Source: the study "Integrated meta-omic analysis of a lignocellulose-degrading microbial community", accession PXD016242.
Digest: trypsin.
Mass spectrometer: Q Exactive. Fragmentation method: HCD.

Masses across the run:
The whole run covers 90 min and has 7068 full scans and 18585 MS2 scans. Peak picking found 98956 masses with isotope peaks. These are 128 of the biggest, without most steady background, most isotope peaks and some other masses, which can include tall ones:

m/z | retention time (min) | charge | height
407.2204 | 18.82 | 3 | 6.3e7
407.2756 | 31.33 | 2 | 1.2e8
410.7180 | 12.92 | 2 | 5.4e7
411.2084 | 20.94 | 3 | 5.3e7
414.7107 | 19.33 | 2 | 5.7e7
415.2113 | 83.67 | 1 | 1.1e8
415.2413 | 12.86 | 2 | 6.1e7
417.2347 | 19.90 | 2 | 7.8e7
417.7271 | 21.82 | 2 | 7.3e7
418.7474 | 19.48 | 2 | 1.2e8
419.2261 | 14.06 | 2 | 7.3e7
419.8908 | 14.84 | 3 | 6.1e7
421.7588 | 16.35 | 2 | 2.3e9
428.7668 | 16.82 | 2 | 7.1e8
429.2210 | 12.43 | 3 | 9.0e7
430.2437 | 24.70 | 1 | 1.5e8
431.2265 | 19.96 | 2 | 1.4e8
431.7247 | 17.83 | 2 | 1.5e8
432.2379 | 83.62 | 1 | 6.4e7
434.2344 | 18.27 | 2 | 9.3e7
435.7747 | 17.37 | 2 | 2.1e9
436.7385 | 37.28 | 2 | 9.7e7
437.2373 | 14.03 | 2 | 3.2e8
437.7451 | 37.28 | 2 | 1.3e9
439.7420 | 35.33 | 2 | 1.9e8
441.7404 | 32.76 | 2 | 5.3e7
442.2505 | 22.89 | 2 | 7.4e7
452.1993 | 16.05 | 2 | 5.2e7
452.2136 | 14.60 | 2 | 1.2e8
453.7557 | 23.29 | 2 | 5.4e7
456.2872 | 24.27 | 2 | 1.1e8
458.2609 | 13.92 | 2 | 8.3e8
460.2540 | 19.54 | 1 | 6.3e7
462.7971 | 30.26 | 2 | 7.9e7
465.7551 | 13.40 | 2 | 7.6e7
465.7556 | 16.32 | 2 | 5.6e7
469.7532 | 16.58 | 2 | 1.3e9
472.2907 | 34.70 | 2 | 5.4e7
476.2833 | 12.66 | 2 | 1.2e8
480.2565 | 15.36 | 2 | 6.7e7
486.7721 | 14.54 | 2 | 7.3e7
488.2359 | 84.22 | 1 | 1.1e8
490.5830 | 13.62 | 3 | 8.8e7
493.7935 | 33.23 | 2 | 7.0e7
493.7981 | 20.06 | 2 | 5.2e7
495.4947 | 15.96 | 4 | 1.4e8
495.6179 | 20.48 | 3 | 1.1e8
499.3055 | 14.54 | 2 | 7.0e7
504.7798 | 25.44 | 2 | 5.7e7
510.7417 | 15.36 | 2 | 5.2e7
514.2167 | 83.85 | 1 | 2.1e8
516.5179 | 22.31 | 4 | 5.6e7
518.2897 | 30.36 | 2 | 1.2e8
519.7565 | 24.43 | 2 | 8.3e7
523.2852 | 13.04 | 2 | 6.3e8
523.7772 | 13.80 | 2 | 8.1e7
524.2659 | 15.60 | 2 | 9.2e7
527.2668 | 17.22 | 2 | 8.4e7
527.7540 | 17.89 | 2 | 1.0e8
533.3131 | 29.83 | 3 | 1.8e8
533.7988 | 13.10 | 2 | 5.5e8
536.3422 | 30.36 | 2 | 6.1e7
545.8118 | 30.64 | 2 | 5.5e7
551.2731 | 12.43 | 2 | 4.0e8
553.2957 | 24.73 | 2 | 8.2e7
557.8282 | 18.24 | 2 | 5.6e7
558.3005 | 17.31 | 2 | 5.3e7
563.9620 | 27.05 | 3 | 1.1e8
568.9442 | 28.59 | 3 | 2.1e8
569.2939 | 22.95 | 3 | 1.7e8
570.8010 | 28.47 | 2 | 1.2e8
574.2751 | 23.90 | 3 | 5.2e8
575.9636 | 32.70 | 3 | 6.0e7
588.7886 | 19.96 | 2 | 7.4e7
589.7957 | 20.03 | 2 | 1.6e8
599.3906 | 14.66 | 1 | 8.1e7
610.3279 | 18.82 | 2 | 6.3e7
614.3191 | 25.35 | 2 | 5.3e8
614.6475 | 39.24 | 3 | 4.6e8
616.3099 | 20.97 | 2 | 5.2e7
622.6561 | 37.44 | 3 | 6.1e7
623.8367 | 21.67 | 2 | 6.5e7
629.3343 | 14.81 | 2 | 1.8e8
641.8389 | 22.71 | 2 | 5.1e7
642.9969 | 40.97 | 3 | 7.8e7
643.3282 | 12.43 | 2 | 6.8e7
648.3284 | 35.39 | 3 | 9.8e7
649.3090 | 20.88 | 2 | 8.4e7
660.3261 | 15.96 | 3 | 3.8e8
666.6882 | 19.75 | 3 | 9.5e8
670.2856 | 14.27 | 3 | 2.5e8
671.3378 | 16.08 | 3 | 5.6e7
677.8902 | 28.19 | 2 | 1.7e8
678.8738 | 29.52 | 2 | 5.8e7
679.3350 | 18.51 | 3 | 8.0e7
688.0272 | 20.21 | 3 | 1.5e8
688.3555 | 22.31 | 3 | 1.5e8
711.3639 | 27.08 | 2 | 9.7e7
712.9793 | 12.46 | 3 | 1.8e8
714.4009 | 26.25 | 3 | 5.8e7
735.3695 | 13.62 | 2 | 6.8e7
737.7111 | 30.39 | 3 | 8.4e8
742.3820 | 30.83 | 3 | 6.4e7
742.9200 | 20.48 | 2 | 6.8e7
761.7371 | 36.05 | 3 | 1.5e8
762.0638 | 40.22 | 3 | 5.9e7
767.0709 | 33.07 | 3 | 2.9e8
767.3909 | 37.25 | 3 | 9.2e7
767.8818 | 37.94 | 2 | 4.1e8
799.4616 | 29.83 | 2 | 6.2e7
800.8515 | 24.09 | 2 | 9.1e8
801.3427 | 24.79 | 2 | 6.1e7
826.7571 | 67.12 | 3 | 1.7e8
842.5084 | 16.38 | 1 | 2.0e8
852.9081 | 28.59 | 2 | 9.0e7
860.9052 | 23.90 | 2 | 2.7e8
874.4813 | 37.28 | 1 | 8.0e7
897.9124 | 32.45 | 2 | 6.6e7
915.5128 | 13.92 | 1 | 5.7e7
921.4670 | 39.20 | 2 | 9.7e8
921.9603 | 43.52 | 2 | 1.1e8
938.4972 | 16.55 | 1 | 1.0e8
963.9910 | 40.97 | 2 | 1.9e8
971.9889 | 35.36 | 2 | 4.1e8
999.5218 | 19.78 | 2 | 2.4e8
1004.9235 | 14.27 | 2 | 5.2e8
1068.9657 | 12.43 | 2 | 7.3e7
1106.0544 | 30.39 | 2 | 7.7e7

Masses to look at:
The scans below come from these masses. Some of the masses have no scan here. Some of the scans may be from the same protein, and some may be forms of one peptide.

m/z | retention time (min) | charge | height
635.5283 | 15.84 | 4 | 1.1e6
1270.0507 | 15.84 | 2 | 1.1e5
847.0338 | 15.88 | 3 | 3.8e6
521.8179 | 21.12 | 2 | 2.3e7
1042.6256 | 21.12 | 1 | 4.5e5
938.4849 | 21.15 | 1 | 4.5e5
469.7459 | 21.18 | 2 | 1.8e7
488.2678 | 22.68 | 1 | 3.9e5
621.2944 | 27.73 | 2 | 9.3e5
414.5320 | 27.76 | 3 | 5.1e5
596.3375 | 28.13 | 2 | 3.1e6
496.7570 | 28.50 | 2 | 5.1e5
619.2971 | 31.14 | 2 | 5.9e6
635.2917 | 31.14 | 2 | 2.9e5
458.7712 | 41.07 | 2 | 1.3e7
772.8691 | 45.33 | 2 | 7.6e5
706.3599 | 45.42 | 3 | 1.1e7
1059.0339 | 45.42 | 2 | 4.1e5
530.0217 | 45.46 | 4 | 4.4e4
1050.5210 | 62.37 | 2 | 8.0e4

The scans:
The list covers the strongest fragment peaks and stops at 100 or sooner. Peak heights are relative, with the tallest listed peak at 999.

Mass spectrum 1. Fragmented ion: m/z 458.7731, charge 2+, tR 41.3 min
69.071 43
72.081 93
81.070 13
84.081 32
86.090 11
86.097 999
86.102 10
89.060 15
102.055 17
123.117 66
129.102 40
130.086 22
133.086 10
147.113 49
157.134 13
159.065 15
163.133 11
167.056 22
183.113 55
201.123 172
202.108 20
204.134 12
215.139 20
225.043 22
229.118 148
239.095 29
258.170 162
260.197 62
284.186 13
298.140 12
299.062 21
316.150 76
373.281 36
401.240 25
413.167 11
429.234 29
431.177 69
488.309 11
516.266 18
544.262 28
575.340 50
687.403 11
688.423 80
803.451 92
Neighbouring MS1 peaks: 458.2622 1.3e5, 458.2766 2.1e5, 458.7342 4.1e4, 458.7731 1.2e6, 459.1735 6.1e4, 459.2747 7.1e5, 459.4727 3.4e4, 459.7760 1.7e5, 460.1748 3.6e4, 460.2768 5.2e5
Top hit: IDISDILK
P(correct): 98%
Lower-ranked matches: none close
Labelled peaks: y1 at 147.113; y2 at 260.197; y3 at 373.281; y4 at 488.309; y5 at 575.340; y6 at 688.423; y7 at 803.451; b2 at 229.118; b4 at 429.234; b5 at 544.262; y1-18 at 129.102; y1-17 at 130.086; a2 at 201.123; a4 at 401.240; a5 at 516.266; DIS-18 internal at 298.140; DIS internal at 316.150; DISD internal at 431.177; imm(K-17) at 84.081; imm(L/I) at 86.097

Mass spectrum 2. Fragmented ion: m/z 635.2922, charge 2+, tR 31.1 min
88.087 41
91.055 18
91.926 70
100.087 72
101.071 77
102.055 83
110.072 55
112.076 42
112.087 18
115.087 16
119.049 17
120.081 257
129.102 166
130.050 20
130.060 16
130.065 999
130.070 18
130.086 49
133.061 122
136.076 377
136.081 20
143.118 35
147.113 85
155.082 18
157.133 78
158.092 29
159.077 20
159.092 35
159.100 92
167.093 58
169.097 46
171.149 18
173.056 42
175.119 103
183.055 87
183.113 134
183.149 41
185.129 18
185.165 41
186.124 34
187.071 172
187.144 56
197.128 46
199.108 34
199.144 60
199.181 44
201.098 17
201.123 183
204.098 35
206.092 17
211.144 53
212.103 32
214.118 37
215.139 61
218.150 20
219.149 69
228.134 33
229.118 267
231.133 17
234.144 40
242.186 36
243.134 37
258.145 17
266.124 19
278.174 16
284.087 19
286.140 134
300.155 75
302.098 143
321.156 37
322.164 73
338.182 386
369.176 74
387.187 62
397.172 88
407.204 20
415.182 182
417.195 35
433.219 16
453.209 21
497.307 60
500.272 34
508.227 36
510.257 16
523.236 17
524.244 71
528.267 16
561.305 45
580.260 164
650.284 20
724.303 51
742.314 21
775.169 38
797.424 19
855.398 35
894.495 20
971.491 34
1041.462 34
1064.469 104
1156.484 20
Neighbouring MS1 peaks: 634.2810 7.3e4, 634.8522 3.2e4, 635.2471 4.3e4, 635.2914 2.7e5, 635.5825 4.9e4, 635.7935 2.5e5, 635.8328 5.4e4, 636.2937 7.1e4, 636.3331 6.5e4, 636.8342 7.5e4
Top hit: LDGELW(+31.99)ADYR
P(correct): 90%
Lower-ranked matches: none close
Labelled peaks: y1 at 175.119; y2 at 338.182; y3 at 453.209; y4 at 524.244; y5 at 742.314; y6 at 855.398; y8 at 1041.462; y9 at 1156.484; b2 at 229.118; b3 at 286.140; b4 at 415.182; b5 at 528.267; y1-17 at 158.092; y2-17 at 321.156; y5-18 at 724.303; b4-18 at 397.172; b5-18 at 510.257; a2 at 201.123; a3 at 258.145; a4 at 387.187; a5 at 500.272; DGE-18 internal at 284.087; GEL internal at 300.155; DGE internal at 302.098; imm(E) at 102.055; imm(R-17) at 112.087; imm(Y) at 136.076; imm(W) at 159.092

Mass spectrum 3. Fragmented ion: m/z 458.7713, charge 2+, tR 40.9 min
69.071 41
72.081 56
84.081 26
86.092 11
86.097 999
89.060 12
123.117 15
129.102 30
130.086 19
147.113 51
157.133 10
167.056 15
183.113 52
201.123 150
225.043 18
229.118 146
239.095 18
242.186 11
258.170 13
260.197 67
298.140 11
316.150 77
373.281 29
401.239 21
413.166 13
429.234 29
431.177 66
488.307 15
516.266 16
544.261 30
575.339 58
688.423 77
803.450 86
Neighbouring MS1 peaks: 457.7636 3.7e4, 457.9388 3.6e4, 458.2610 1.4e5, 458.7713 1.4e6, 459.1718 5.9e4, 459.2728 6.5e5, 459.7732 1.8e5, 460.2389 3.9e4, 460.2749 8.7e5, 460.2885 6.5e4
Same precursor as scan 1 and at about the same time. Recurring here: scan 1's b5, y1, y2, y3, y4, y5, y6 and y7.
Top hit: IDISDILK
P(correct): 98%
Lower-ranked matches: none close
Labelled peaks: y1 at 147.113; y2 at 260.197; y3 at 373.281; y4 at 488.307; y5 at 575.339; y6 at 688.423; y7 at 803.450; b2 at 229.118; b4 at 429.234; b5 at 544.261; y1-18 at 129.102; y1-17 at 130.086; y2-18 at 242.186; a2 at 201.123; a4 at 401.239; a5 at 516.266; DIS-18 internal at 298.140; DIS internal at 316.150; DISD internal at 431.177; imm(K-17) at 84.081; imm(L/I) at 86.097

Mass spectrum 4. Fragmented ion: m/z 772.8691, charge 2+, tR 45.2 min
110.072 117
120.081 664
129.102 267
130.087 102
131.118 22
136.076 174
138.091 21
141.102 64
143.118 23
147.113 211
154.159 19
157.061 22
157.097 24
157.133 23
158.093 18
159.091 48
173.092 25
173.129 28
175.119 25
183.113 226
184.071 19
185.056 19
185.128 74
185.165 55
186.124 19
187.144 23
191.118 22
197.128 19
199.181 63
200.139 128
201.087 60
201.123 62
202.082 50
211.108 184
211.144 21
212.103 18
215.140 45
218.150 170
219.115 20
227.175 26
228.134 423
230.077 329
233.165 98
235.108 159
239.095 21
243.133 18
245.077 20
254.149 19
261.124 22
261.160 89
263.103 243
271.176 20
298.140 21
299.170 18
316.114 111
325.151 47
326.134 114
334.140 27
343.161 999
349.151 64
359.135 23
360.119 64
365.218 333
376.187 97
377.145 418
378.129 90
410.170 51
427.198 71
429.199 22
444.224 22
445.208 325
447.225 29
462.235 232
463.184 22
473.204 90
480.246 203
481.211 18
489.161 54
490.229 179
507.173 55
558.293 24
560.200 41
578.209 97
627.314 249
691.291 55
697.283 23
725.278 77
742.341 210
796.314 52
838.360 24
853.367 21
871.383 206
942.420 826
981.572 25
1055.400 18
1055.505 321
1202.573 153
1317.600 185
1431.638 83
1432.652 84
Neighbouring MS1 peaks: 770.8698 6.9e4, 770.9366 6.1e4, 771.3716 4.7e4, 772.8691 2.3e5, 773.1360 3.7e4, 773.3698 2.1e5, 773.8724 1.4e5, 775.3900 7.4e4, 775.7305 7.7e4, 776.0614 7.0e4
Top hit: INDFIAEDFDFAK
P(correct): 99%
Lower-ranked matches: none close
Labelled peaks: y1 at 147.113; y2 at 218.150; y3 at 365.218; y4 at 480.246; y5 at 627.314; y6 at 742.341; y7 at 871.383; y8 at 942.420; y9 at 1055.505; y10 at 1202.573; y11 at 1317.600; y12 at 1431.638; b2 at 228.134; b3 at 343.161; b4 at 490.229; y1-18 at 129.102; y1-17 at 130.087; y2-17 at 201.123; y4-18 at 462.235; y7-18 at 853.367; b2-17 at 211.108; b3-18 at 325.151; b3-17 at 326.134; b4-17 at 473.204; a2 at 200.139; IA-28 internal at 157.133; AE-28 internal at 173.092; IA internal at 185.128; AE internal at 201.087; ND-28 internal at 202.082; ND internal at 230.077; FI-28 internal at 233.165; DF-28 internal at 235.108; ED internal at 245.077; FI internal at 261.160; DF internal at 263.103; AED internal at 316.114; DFA internal at 334.140; DFI internal at 376.187; NDF internal at 377.145; DFD internal at 378.129; FDF internal at 410.170; IAED internal at 429.199; DFIA internal at 447.225; AEDF internal at 463.184; FDFA internal at 481.211; EDFD internal at 507.173; imm(F) at 120.081; y12 M+1 at 1432.652

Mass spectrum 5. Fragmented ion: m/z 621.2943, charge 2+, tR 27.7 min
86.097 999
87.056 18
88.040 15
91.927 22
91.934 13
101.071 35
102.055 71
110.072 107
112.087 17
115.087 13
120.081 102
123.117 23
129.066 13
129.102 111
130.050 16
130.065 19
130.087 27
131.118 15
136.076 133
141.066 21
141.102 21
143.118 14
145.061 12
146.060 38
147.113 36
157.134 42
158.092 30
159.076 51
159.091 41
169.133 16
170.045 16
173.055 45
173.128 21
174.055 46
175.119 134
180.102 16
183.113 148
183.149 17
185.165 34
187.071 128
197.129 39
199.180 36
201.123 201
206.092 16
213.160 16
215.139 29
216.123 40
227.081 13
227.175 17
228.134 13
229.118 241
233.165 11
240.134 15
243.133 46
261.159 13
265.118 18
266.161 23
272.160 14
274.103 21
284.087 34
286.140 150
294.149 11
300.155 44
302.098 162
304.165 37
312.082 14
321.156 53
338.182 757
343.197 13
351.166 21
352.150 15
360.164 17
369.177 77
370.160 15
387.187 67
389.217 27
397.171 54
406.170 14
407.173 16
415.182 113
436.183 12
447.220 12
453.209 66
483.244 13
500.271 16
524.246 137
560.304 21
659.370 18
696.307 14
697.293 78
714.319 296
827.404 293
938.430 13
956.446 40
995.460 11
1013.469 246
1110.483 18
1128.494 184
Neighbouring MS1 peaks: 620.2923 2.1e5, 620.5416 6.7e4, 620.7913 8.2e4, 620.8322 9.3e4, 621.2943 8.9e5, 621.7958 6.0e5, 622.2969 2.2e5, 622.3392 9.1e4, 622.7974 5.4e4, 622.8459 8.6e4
Relative to scan 2, this peptide measures about 28.00 Da lighter. Recurring here: scan 2's b2, b3, b4, y1, y2, y3 and y4. Moved by the same mass: that scan's y5 to 714.319, y6 to 827.404, y8 to 1013.469, y9 to 1128.494.
Top hit: LDGELW(+3.99)ADYR
P(correct): 90%
Lower-ranked matches: none close
Labelled peaks: y1 at 175.119; y2 at 338.182; y3 at 453.209; y4 at 524.246; y5 at 714.319; y6 at 827.404; y7 at 956.446; y8 at 1013.469; y9 at 1128.494; b2 at 229.118; b3 at 286.140; b4 at 415.182; y1-17 at 158.092; y2-17 at 321.156; y3-17 at 436.183; y5-18 at 696.307; y5-17 at 697.293; y7-18 at 938.430; y8-18 at 995.460; y9-18 at 1110.483; b4-18 at 397.171; a2 at 201.123; a4 at 387.187; DG-28 internal at 145.061; GE-28 internal at 159.076; DG internal at 173.055; GE internal at 187.071; EL-28 internal at 215.139; EL internal at 243.133; DGE-18 internal at 284.087; GEL internal at 300.155; DGE internal at 302.098; LW(+3.99) internal at 304.165; imm(L/I) at 86.097; imm(D) at 88.040; imm(E) at 102.055; imm(R-17) at 112.087; imm(Y) at 136.076; imm(W) at 159.091

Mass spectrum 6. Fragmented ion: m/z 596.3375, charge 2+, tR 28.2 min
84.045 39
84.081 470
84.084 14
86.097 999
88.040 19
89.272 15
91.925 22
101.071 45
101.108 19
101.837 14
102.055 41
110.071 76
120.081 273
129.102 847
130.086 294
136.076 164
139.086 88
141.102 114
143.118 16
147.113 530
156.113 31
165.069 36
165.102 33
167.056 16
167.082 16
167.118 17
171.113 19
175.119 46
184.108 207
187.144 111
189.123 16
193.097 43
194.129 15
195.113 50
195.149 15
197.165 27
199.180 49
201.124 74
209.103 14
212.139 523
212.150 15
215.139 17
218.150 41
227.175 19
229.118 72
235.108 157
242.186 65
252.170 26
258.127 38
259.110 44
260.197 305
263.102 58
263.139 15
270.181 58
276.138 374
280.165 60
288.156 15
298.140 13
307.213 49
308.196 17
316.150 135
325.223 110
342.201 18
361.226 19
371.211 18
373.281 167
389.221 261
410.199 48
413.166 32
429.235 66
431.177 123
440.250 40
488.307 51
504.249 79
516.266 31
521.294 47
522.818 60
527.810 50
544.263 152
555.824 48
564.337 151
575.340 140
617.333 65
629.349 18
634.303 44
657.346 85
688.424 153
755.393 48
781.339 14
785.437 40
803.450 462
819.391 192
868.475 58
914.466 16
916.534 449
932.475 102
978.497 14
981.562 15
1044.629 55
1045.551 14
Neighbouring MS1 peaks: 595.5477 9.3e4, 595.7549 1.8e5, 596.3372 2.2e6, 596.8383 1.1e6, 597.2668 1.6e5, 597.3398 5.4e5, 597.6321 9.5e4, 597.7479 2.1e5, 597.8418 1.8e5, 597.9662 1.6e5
Compared with scan 1, this peptide measures about 275.13 Da heavier. Recurring here: that scan's y1, y2, y3, y4, y5, y6 and y7. Moved by the same mass: that scan's b2 to 504.249 (b4 here), b5 to 819.391 (b7 here).
Top hit: M(+15.99)KIDISDILK
P(correct): 99%
Lower-ranked matches: none close
Labelled peaks: y1 at 147.113; y2 at 260.197; y3 at 373.281; y4 at 488.307; y5 at 575.340; y6 at 688.424; y7 at 803.450; y8 at 916.534; y9 at 1044.629; y9^2 at 522.818; b2 at 276.138; b3 at 389.221; b4 at 504.249; b5 at 617.333; b7 at 819.391; b7^2 at 410.199; b8 at 932.475; b9 at 1045.551; y1-18 at 129.102; y1-17 at 130.086; y2-18 at 242.186; y7-18 at 785.437; b2-64 at 212.139; b2-18 at 258.127; b2-17 at 259.110; b3-64 at 325.223; b3-18 at 371.211; b4-64 at 440.250; b7-64 at 755.393; b8-64 at 868.475; b8-18 at 914.466; b9-64 at 981.562; a3 at 361.226; precursor-64^2 at 564.337; IL-28 internal at 199.180; IS internal at 201.124; IL internal at 227.175; ID internal at 229.118; DIS-18 internal at 298.140; DIS internal at 316.150; IDI internal at 342.201; IDIS internal at 429.235; DISD internal at 431.177; imm(K-17) at 84.081; imm(L/I) at 86.097; imm(D) at 88.040; imm(K) at 101.108

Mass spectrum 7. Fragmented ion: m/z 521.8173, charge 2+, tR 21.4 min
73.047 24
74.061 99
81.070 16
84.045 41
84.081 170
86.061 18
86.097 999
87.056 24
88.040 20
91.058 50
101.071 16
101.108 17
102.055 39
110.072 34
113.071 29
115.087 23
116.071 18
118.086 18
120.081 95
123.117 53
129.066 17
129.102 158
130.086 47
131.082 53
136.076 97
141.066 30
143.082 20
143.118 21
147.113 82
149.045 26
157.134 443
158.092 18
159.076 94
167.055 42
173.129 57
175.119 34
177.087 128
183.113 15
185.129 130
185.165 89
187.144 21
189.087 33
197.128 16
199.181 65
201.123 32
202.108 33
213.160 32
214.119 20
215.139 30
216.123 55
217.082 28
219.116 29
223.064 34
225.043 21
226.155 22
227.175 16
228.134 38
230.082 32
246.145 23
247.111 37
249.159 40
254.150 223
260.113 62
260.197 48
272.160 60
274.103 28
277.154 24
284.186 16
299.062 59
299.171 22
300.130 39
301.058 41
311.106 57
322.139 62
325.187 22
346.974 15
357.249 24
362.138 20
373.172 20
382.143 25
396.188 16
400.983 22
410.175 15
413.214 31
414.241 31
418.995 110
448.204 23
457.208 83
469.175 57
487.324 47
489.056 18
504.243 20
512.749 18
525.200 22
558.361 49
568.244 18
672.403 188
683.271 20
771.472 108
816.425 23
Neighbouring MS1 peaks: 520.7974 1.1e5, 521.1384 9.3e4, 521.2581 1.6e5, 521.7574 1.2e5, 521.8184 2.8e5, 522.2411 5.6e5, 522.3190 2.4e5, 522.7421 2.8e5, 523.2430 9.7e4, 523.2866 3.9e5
Top hit: GTLVNAGGIIK
P(correct): 99%
Lower-ranked matches: none close
Labelled peaks: y1 at 147.113; y2 at 260.197; y5 at 487.324; y6 at 558.361; y7 at 672.403; y8 at 771.472; b2 at 159.076; b3 at 272.160; y1-18 at 129.102; y1-17 at 130.086; b2-18 at 141.066; b3-18 at 254.150; a2 at 131.082; GGI internal at 228.134; AGGI internal at 299.171; NAGG internal at 300.130; imm(T) at 74.061; imm(K-17) at 84.081; imm(L/I) at 86.097; imm(N) at 87.056; imm(K) at 101.108

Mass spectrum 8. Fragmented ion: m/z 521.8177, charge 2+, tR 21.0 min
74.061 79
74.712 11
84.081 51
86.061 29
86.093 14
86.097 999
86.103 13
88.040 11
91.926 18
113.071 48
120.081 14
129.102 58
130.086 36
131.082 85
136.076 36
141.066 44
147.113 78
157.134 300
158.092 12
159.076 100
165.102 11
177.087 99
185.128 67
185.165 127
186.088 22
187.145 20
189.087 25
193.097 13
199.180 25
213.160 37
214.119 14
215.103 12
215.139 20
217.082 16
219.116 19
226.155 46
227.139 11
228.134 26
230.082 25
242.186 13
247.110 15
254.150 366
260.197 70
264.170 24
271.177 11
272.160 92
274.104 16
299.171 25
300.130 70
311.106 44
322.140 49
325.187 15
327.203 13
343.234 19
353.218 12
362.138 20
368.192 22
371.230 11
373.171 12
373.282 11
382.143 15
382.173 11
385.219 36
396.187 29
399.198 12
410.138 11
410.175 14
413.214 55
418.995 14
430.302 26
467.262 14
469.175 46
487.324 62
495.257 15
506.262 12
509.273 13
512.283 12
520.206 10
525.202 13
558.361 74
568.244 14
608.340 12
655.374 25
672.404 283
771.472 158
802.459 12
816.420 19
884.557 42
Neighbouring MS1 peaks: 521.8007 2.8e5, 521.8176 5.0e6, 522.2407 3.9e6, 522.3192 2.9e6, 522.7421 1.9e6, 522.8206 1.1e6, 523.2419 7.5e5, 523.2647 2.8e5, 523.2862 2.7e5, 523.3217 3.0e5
Same precursor as scan 7 and at about the same time. Shared peaks include that scan's b2, b3, y1, y2, y5, y6, y7 and y8.
Top hit: GTLVNAGGIIK
P(correct): 99%
Lower-ranked matches: none close
Labelled peaks: y1 at 147.113; y2 at 260.197; y3 at 373.282; y4 at 430.302; y5 at 487.324; y6 at 558.361; y7 at 672.404; y8 at 771.472; y9 at 884.557; b2 at 159.076; b3 at 272.160; b4 at 371.230; y1-18 at 129.102; y1-17 at 130.086; y2-18 at 242.186; y7-17 at 655.374; b2-18 at 141.066; b3-18 at 254.150; b4-18 at 353.218; b5-18 at 467.262; a2 at 131.082; a4 at 343.234; NA-28 internal at 158.092; LV-28 internal at 185.165; NA internal at 186.088; TL-28 internal at 187.145; LV internal at 213.160; VN internal at 214.119; TL internal at 215.139; GGI internal at 228.134; AGGI internal at 299.171; NAGG internal at 300.130; LVN internal at 327.203; imm(T) at 74.061; imm(K-17) at 84.081; imm(L/I) at 86.097

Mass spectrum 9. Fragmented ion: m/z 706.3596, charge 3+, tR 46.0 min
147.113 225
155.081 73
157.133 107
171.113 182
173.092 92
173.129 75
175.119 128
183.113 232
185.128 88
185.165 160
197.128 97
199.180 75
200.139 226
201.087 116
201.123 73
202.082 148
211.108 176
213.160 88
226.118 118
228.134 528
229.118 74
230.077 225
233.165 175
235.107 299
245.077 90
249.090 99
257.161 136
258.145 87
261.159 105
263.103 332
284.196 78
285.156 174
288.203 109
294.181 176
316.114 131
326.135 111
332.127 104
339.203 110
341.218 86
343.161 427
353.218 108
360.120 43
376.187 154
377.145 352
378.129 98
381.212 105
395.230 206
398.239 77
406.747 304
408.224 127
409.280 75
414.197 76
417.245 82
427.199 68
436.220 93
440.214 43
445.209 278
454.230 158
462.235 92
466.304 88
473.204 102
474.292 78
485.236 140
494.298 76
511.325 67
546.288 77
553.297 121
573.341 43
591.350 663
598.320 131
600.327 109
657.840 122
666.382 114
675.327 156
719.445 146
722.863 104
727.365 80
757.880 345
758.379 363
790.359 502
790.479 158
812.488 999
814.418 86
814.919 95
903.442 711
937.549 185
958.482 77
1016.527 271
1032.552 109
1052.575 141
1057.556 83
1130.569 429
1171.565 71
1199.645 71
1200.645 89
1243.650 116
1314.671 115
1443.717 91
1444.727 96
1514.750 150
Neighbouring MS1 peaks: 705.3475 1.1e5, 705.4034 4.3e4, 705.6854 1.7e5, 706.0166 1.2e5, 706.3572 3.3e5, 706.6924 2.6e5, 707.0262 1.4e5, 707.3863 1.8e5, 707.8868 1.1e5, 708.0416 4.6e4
Relative to scan 4, this peptide measures about 572.33 Da heavier. Recurring here: scan 4's b2, b3 and y1. Shifted by that mass: scan 4's y2 to 790.479 (y7 here), y3 to 937.549 (y8 here), y4 to 1052.575 (y9 here), y5 to 1199.645 (y10 here), y6 to 1314.671 (y11 here).
Top hit: INDFIAEDFDFAKPVTFK
P(correct): 99%
Lower-ranked matches: none close
Labelled peaks: y1 at 147.113; y2 at 294.181; y3 at 395.230; y4 at 494.298; y5 at 591.350; y6 at 719.445; y7 at 790.479; y8 at 937.549; y9 at 1052.575; y10 at 1199.645; y10^2 at 600.327; y11 at 1314.671; y11^2 at 657.840; y12 at 1443.717; y13 at 1514.750; y13^2 at 757.880; y14^2 at 814.418; b2 at 228.134; b3 at 343.161; y5-18 at 573.341; b2-17 at 211.108; b3-17 at 326.135; b4-17 at 473.204; b16-18^2 at 903.442; a2 at 200.139; AED internal at 316.114; DFI internal at 376.187; NDF internal at 377.145; DFD internal at 378.129; DFAK internal at 462.235; y13^2 M+1 at 758.379; y14^2 M+1 at 814.919; y10 M+1 at 1200.645; y12 M+1 at 1444.727

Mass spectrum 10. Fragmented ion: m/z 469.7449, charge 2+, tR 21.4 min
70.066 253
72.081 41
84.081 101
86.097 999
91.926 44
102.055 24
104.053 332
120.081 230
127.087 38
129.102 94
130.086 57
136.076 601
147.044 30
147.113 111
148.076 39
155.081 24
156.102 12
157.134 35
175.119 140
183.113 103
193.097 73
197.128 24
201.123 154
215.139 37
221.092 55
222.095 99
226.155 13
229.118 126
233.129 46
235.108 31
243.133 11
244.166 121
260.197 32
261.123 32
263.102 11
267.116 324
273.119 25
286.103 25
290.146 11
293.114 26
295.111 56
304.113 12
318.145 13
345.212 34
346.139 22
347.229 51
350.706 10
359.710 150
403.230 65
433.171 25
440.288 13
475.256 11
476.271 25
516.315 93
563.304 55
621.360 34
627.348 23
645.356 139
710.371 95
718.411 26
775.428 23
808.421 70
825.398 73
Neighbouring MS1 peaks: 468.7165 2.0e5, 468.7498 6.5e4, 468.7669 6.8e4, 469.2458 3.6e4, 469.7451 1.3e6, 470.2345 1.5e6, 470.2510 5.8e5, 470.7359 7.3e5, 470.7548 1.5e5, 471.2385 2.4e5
Top hit: LDFSESIK
P(correct): 99%
Lower-ranked matches: none close
Labelled peaks: y1 at 147.113; y2 at 260.197; y3 at 347.229; y4 at 476.271; y5 at 563.304; y6 at 710.371; y7 at 825.398; b2 at 229.118; y1-18 at 129.102; y1-17 at 130.086; a2 at 201.123; SES-18 internal at 286.103; SES internal at 304.113; imm(K-17) at 84.081; imm(L/I) at 86.097; imm(E) at 102.055; imm(F) at 120.081
Looks chimeric with: MYEILDR [z=2] - y1 at 175.119; y2 at 290.146; b2 at 295.111; y3 at 403.230; y4 at 516.315; y5 at 645.356; y6 at 808.421

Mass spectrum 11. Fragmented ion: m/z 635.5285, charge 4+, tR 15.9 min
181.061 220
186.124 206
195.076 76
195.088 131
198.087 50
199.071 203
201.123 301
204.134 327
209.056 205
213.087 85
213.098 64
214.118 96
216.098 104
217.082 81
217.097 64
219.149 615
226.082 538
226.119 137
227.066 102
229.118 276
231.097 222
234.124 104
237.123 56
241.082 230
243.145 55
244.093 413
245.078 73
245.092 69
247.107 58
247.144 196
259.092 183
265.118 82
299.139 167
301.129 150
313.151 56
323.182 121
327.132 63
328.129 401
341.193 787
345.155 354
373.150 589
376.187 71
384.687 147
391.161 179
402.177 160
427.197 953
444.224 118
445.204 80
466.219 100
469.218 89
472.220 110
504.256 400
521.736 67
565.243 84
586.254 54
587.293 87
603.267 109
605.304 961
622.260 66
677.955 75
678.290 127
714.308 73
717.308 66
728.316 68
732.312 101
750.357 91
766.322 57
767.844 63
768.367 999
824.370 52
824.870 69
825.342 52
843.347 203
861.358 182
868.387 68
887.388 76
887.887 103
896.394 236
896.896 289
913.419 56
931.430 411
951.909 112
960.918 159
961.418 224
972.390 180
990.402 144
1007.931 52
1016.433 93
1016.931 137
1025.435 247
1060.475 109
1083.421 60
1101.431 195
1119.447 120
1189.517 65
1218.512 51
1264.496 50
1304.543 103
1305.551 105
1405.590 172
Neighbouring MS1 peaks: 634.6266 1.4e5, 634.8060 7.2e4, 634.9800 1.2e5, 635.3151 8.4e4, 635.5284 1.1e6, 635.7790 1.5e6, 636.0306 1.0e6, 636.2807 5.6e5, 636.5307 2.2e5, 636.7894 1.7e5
Top hit: ENFVEEGSNKTDEEYYTYHGK
P(correct): 99%
Lower-ranked matches: none close
Labelled peaks: y2 at 204.134; y3 at 341.193; y4 at 504.256; y5 at 605.304; y6 at 768.367; y6^2 at 384.687; y7 at 931.430; y7^2 at 466.219; y8 at 1060.475; y9 at 1189.517; y10 at 1304.543; y11 at 1405.590; y13^2 at 824.370; y15^2 at 896.394; y16^2 at 960.918; y17^2 at 1025.435; y20^4 at 603.267; b2 at 244.093; b3 at 391.161; y2-18 at 186.124; y3-18 at 323.182; y5-18 at 587.293; y6-18 at 750.357; y7-18 at 913.419; y8-18^2 at 521.736; y9-18^2 at 586.254; y15-18^2 at 887.388; y15-17^2 at 887.887; y16-18^2 at 951.909; y17-18^2 at 1016.433; y17-17^2 at 1016.931; b2-18 at 226.082; b2-17 at 227.066; b3-18 at 373.150; b4-18 at 472.220; a2 at 216.098; HG internal at 195.088; TD-18 internal at 199.071; VE-28 internal at 201.123; TD internal at 217.082; FV-28 internal at 219.149; VE internal at 229.118; EE-28 internal at 231.097; YT-28 internal at 237.123; EE-18 internal at 241.082; NK internal at 243.145; DE internal at 245.078; YT-18 internal at 247.107; FV internal at 247.144; EE internal at 259.092; YT internal at 265.118; YY-28 internal at 299.139; YH internal at 301.129; YY internal at 327.132; FVE internal at 376.187; TYH internal at 402.177; YTYH internal at 565.243; y13^2 M+1 at 824.870; y15^2 M+1 at 896.896; y16^2 M+1 at 961.418; y10 M+1 at 1305.551

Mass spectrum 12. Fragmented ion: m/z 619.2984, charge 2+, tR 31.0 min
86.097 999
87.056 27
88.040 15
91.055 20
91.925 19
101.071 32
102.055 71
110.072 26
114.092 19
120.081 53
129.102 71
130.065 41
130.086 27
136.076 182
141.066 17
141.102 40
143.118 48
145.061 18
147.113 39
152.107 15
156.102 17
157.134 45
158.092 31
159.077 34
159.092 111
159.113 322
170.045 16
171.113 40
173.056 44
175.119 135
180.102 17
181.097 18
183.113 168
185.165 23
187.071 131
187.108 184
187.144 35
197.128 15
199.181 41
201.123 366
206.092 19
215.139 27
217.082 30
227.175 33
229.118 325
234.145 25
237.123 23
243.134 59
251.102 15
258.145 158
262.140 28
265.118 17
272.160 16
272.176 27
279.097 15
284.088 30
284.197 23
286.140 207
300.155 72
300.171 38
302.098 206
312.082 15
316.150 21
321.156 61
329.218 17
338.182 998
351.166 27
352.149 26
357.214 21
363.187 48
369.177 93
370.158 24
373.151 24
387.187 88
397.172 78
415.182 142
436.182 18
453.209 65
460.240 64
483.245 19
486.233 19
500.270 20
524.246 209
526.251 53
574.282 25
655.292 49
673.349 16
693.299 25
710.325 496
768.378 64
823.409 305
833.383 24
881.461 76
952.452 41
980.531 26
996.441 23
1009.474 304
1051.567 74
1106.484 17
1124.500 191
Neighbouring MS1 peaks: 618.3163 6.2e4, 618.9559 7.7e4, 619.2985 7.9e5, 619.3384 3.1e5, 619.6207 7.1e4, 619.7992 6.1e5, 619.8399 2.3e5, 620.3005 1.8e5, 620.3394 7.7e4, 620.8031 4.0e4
Relative to scan 5, the neutral mass is about 3.99 Da lighter. Shared peaks include that scan's b2, b3, b4, y1, y2, y3 and y4. Moved by the same mass: that scan's y5 to 710.325, y6 to 823.409, y7 to 952.452, y8 to 1009.474, y9 to 1124.500.
Top hit: LDGELWADYR
P(correct): 99%
Lower-ranked matches: none close
Labelled peaks: y1 at 175.119; y2 at 338.182; y3 at 453.209; y4 at 524.246; y5 at 710.325; y6 at 823.409; y7 at 952.452; y8 at 1009.474; y9 at 1124.500; b2 at 229.118; b3 at 286.140; b4 at 415.182; y1-17 at 158.092; y2-17 at 321.156; y3-17 at 436.182; y5-17 at 693.299; y9-18 at 1106.484; b4-18 at 397.172; a2 at 201.123; a3 at 258.145; a4 at 387.187; DG-28 internal at 145.061; GE-28 internal at 159.077; DG internal at 173.056; GE internal at 187.071; EL-28 internal at 215.139; EL internal at 243.134; DY-28 internal at 251.102; LW-28 internal at 272.176; DY internal at 279.097; DGE-18 internal at 284.088; GEL internal at 300.155; LW internal at 300.171; DGE internal at 302.098; WAD internal at 373.151; GELW internal at 486.233; imm(L/I) at 86.097; imm(D) at 88.040; imm(E) at 102.055; imm(Y) at 136.076; imm(W) at 159.092

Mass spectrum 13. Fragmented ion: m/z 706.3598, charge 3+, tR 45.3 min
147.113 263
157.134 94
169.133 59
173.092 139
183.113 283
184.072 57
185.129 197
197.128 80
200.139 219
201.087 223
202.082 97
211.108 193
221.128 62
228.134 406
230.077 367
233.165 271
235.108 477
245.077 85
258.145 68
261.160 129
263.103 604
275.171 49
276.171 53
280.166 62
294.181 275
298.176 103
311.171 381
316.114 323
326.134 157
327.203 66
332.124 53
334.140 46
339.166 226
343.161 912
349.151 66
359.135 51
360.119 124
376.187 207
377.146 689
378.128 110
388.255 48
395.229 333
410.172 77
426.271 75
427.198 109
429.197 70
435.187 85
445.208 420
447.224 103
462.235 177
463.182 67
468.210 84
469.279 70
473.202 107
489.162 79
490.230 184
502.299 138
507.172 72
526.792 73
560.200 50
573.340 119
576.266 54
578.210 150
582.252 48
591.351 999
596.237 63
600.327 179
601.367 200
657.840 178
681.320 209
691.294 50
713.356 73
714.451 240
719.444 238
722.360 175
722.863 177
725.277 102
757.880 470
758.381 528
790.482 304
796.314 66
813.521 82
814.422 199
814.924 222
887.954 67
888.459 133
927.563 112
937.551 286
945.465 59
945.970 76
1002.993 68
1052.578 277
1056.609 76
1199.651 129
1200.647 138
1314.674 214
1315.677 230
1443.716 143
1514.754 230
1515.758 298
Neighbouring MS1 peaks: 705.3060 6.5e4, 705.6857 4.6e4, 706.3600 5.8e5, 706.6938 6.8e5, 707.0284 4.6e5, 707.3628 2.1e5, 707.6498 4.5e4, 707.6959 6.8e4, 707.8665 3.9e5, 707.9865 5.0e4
Same precursor as scan 9. Shared peaks include scan 9's y10, y10^2, y11, y11^2, y12, y13, y13^2 and y14^2.
Top hit: INDFIAEDFDFAKPVTFK
P(correct): 99%
Lower-ranked matches: none close
Labelled peaks: y1 at 147.113; y2 at 294.181; y3 at 395.229; y5 at 591.351; y6 at 719.444; y7 at 790.482; y8 at 937.551; y8^2 at 469.279; y9 at 1052.578; y9^2 at 526.792; y10 at 1199.651; y10^2 at 600.327; y11 at 1314.674; y11^2 at 657.840; y12 at 1443.716; y12^2 at 722.360; y13 at 1514.754; y13^2 at 757.880; y14^2 at 814.422; y15^2 at 887.954; y16^2 at 945.465; b2 at 228.134; b3 at 343.161; b4 at 490.230; y2-18 at 276.171; y5-18 at 573.340; y12-18^2 at 713.356; b2-17 at 211.108; b3-17 at 326.134; b4-17 at 473.202; a2 at 200.139; a4 at 462.235; IA-28 internal at 157.134; PV-28 internal at 169.133; AE-28 internal at 173.092; IA internal at 185.129; PV internal at 197.128; AE internal at 201.087; ND-28 internal at 202.082; ND internal at 230.077; FI-28 internal at 233.165; DF-28 internal at 235.108; ED internal at 245.077; FI internal at 261.160; DF internal at 263.103; PVT-18 internal at 280.166; PVT internal at 298.176; AED internal at 316.114; DFA internal at 334.140; DFI internal at 376.187; NDF internal at 377.146; DFD internal at 378.128; FDF internal at 410.172; KPVT internal at 426.271; IAED internal at 429.197; DFIA internal at 447.224; AEDF internal at 463.182; EDFD internal at 507.172; y12^2 M+1 at 722.863; y13^2 M+1 at 758.381; y14^2 M+1 at 814.924; y15^2 M+1 at 888.459; y16^2 M+1 at 945.970; y10 M+1 at 1200.647; y11 M+1 at 1315.677; y13 M+1 at 1515.758

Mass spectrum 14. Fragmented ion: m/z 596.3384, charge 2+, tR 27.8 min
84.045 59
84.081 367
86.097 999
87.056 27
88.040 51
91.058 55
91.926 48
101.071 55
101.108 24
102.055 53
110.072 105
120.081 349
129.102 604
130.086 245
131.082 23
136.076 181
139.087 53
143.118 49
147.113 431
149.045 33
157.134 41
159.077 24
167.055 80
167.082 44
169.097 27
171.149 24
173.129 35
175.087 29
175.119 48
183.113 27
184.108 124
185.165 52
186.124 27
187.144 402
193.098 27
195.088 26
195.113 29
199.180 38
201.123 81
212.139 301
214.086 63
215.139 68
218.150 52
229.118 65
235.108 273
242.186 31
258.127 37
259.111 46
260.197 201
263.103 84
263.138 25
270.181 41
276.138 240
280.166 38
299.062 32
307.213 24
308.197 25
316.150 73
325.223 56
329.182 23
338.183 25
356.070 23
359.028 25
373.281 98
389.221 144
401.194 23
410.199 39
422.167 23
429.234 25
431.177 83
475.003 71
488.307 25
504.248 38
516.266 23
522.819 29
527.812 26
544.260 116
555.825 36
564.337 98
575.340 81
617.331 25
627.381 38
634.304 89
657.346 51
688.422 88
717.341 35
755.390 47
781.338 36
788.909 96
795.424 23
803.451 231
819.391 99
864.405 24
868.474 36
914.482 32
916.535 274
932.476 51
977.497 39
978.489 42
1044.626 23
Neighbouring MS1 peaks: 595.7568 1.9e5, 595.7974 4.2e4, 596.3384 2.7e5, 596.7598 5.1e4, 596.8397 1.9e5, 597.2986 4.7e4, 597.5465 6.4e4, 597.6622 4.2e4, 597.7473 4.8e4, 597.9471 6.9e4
Same precursor as scan 6 and at about the same time. Shared peaks include scan 6's y3, y4, y5, y6, y7, y8, y9 and y9^2.
Top hit: M(+15.99)KIDISDILK
P(correct): 99%
Lower-ranked matches: none close
Labelled peaks: y1 at 147.113; y2 at 260.197; y3 at 373.281; y4 at 488.307; y5 at 575.340; y6 at 688.422; y7 at 803.451; y8 at 916.535; y9 at 1044.626; y9^2 at 522.819; b2 at 276.138; b3 at 389.221; b4 at 504.248; b5 at 617.331; b7 at 819.391; b7^2 at 410.199; b8 at 932.476; y1-18 at 129.102; y1-17 at 130.086; y2-18 at 242.186; b2-64 at 212.139; b2-18 at 258.127; b2-17 at 259.111; b3-64 at 325.223; b7-64 at 755.390; b7-18^2 at 401.194; b8-64 at 868.474; precursor-64^2 at 564.337; DIS internal at 316.150; IDIS internal at 429.234; DISD internal at 431.177; imm(K-17) at 84.081; imm(L/I) at 86.097; imm(D) at 88.040; imm(K) at 101.108

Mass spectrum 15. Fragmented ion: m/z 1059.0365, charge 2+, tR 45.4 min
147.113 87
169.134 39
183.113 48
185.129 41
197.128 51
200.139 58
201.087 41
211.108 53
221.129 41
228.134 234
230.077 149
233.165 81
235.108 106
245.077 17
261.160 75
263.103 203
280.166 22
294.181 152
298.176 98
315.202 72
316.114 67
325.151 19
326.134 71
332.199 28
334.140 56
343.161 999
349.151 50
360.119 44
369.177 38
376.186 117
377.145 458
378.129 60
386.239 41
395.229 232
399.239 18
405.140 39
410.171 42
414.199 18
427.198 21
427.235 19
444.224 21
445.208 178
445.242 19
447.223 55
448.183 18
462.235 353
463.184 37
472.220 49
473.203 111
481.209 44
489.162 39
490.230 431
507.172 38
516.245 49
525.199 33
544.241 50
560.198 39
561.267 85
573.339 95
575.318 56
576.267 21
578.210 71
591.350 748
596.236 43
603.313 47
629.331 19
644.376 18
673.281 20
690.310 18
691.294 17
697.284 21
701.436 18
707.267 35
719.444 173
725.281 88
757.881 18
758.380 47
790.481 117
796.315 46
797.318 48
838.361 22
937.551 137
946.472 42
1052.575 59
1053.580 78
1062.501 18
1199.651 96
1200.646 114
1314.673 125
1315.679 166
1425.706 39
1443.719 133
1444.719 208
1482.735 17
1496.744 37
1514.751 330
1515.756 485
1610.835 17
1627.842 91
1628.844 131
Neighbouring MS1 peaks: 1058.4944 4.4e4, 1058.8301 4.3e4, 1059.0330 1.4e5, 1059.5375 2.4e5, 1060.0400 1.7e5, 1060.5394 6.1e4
Same neutral mass as scan 13, in a different charge state and at about the same time. The peaks in common include that scan's y7, y8, y9, y10, y11, y12, y13 and y13^2.
Top hit: INDFIAEDFDFAKPVTFK
P(correct): 99%
Lower-ranked matches: none close
Labelled peaks: y1 at 147.113; y2 at 294.181; y3 at 395.229; y5 at 591.350; y6 at 719.444; y7 at 790.481; y8 at 937.551; y9 at 1052.575; y10 at 1199.651; y11 at 1314.673; y12 at 1443.719; y13 at 1514.751; y13^2 at 757.881; y14 at 1627.842; b2 at 228.134; b3 at 343.161; b4 at 490.230; b5 at 603.313; y5-18 at 573.339; y6-18 at 701.436; y12-18 at 1425.706; y13-18 at 1496.744; b2-17 at 211.108; b3-18 at 325.151; b3-17 at 326.134; b4-18 at 472.220; b4-17 at 473.203; a2 at 200.139; a4 at 462.235; a5 at 575.318; PV-28 internal at 169.134; IA internal at 185.129; PV internal at 197.128; AE internal at 201.087; ND internal at 230.077; FI-28 internal at 233.165; DF-28 internal at 235.108; ED internal at 245.077; FI internal at 261.160; DF internal at 263.103; PVT-18 internal at 280.166; PVT internal at 298.176; AED internal at 316.114; FIA internal at 332.199; DFA internal at 334.140; DFI internal at 376.186; NDF internal at 377.145; DFD internal at 378.129; FDF internal at 410.171; PVTF internal at 445.242; DFIA internal at 447.223; AEDF internal at 463.184; FDFA internal at 481.209; EDFD internal at 507.172; DFDF internal at 525.199; y10 M+1 at 1200.646; y11 M+1 at 1315.679; y12 M+1 at 1444.719; y13 M+1 at 1515.756; y14 M+1 at 1628.844

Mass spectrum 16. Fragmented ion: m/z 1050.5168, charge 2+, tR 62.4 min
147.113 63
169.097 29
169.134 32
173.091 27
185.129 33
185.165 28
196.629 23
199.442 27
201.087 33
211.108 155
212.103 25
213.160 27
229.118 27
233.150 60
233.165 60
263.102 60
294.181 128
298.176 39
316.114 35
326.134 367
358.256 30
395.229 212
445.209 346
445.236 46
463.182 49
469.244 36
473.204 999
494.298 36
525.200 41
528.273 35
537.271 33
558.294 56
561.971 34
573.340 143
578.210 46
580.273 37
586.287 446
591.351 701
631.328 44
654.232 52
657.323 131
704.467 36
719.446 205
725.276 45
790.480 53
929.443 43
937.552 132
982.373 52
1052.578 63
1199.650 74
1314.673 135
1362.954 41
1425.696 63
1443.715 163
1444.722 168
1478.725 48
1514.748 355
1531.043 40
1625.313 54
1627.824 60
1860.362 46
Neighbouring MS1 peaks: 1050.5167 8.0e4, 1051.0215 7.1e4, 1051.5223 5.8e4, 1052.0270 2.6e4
Against scan 9, the neutral mass is about 17.04 Da lighter. Shared peaks include scan 9's y6, y7, y8, y9, y10, y11, y12 and y13.
Top hit: IN(-17.03)DFIAEDFDFAKPVTFK
P(correct): 75%
Lower-ranked matches: none close
Labelled peaks: y1 at 147.113; y2 at 294.181; y3 at 395.229; y4 at 494.298; y5 at 591.351; y6 at 719.446; y7 at 790.480; y8 at 937.552; y9 at 1052.578; y10 at 1199.650; y11 at 1314.673; y12 at 1443.715; y13 at 1514.748; y14 at 1627.824; b2 at 211.108; b3 at 326.134; b4 at 473.204; b5 at 586.287; b6 at 657.323; y5-18 at 573.340; y12-18 at 1425.696; a4 at 445.209; a5 at 558.294; AE-28 internal at 173.091; IA internal at 185.129; AE internal at 201.087; DF internal at 263.102; PVT internal at 298.176; AED internal at 316.114; AEDF internal at 463.182; DFDF internal at 525.200; y12 M+1 at 1444.722

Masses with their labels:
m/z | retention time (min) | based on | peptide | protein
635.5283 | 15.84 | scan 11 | ENFVEEGSNKTDEEYYTYHGK | DUF177 domain-containing protein (A3DE80)
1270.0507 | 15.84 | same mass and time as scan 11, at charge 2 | ENFVEEGSNKTDEEYYTYHGK | DUF177 domain-containing protein (A3DE80)
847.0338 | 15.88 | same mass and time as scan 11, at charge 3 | ENFVEEGSNKTDEEYYTYHGK | DUF177 domain-containing protein (A3DE80)
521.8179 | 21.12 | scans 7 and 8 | GTLVNAGGIIK | DUF177 domain-containing protein (A3DE80)
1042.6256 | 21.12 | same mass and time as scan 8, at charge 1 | GTLVNAGGIIK | DUF177 domain-containing protein (A3DE80)
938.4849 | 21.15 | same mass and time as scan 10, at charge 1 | LDFSESIK | DUF177 domain-containing protein (A3DE80)
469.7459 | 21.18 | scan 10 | LDFSESIK | DUF177 domain-containing protein (A3DE80)
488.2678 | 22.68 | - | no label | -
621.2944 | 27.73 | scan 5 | LDGELW(+3.99)ADYR | DUF177 domain-containing protein (A3DE80)
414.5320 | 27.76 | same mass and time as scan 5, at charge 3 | LDGELW(+3.99)ADYR | DUF177 domain-containing protein (A3DE80)
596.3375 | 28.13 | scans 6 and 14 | M(+15.99)KIDISDILK | DUF177 domain-containing protein (A3DE80)
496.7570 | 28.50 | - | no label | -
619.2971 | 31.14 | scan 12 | LDGELWADYR | DUF177 domain-containing protein (A3DE80)
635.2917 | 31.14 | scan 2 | LDGELW(+31.99)ADYR | DUF177 domain-containing protein (A3DE80)
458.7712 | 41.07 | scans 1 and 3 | IDISDILK | DUF177 domain-containing protein (A3DE80)
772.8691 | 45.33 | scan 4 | INDFIAEDFDFAK | DUF177 domain-containing protein (A3DE80)
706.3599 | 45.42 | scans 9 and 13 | INDFIAEDFDFAKPVTFK | DUF177 domain-containing protein (A3DE80)
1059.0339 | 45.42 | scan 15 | INDFIAEDFDFAKPVTFK | DUF177 domain-containing protein (A3DE80)
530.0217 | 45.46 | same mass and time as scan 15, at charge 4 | INDFIAEDFDFAKPVTFK | DUF177 domain-containing protein (A3DE80)
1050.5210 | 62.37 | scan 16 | IN(-17.03)DFIAEDFDFAKPVTFK (uncertain) | DUF177 domain-containing protein (A3DE80), if the peptide is right

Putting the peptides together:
- Scans 1, 2, 3, 4, 5, 6, 7, 8, 9, 10, 11, 12, 13, 14 and 15: 8 peptides of DUF177 domain-containing protein (Cthe_1027, A3DE80, Acetivibrio thermocellus). These scans cover residues 1-10, 18-64 and 84-104 of its 167 residues. Scan 16 may belong here too.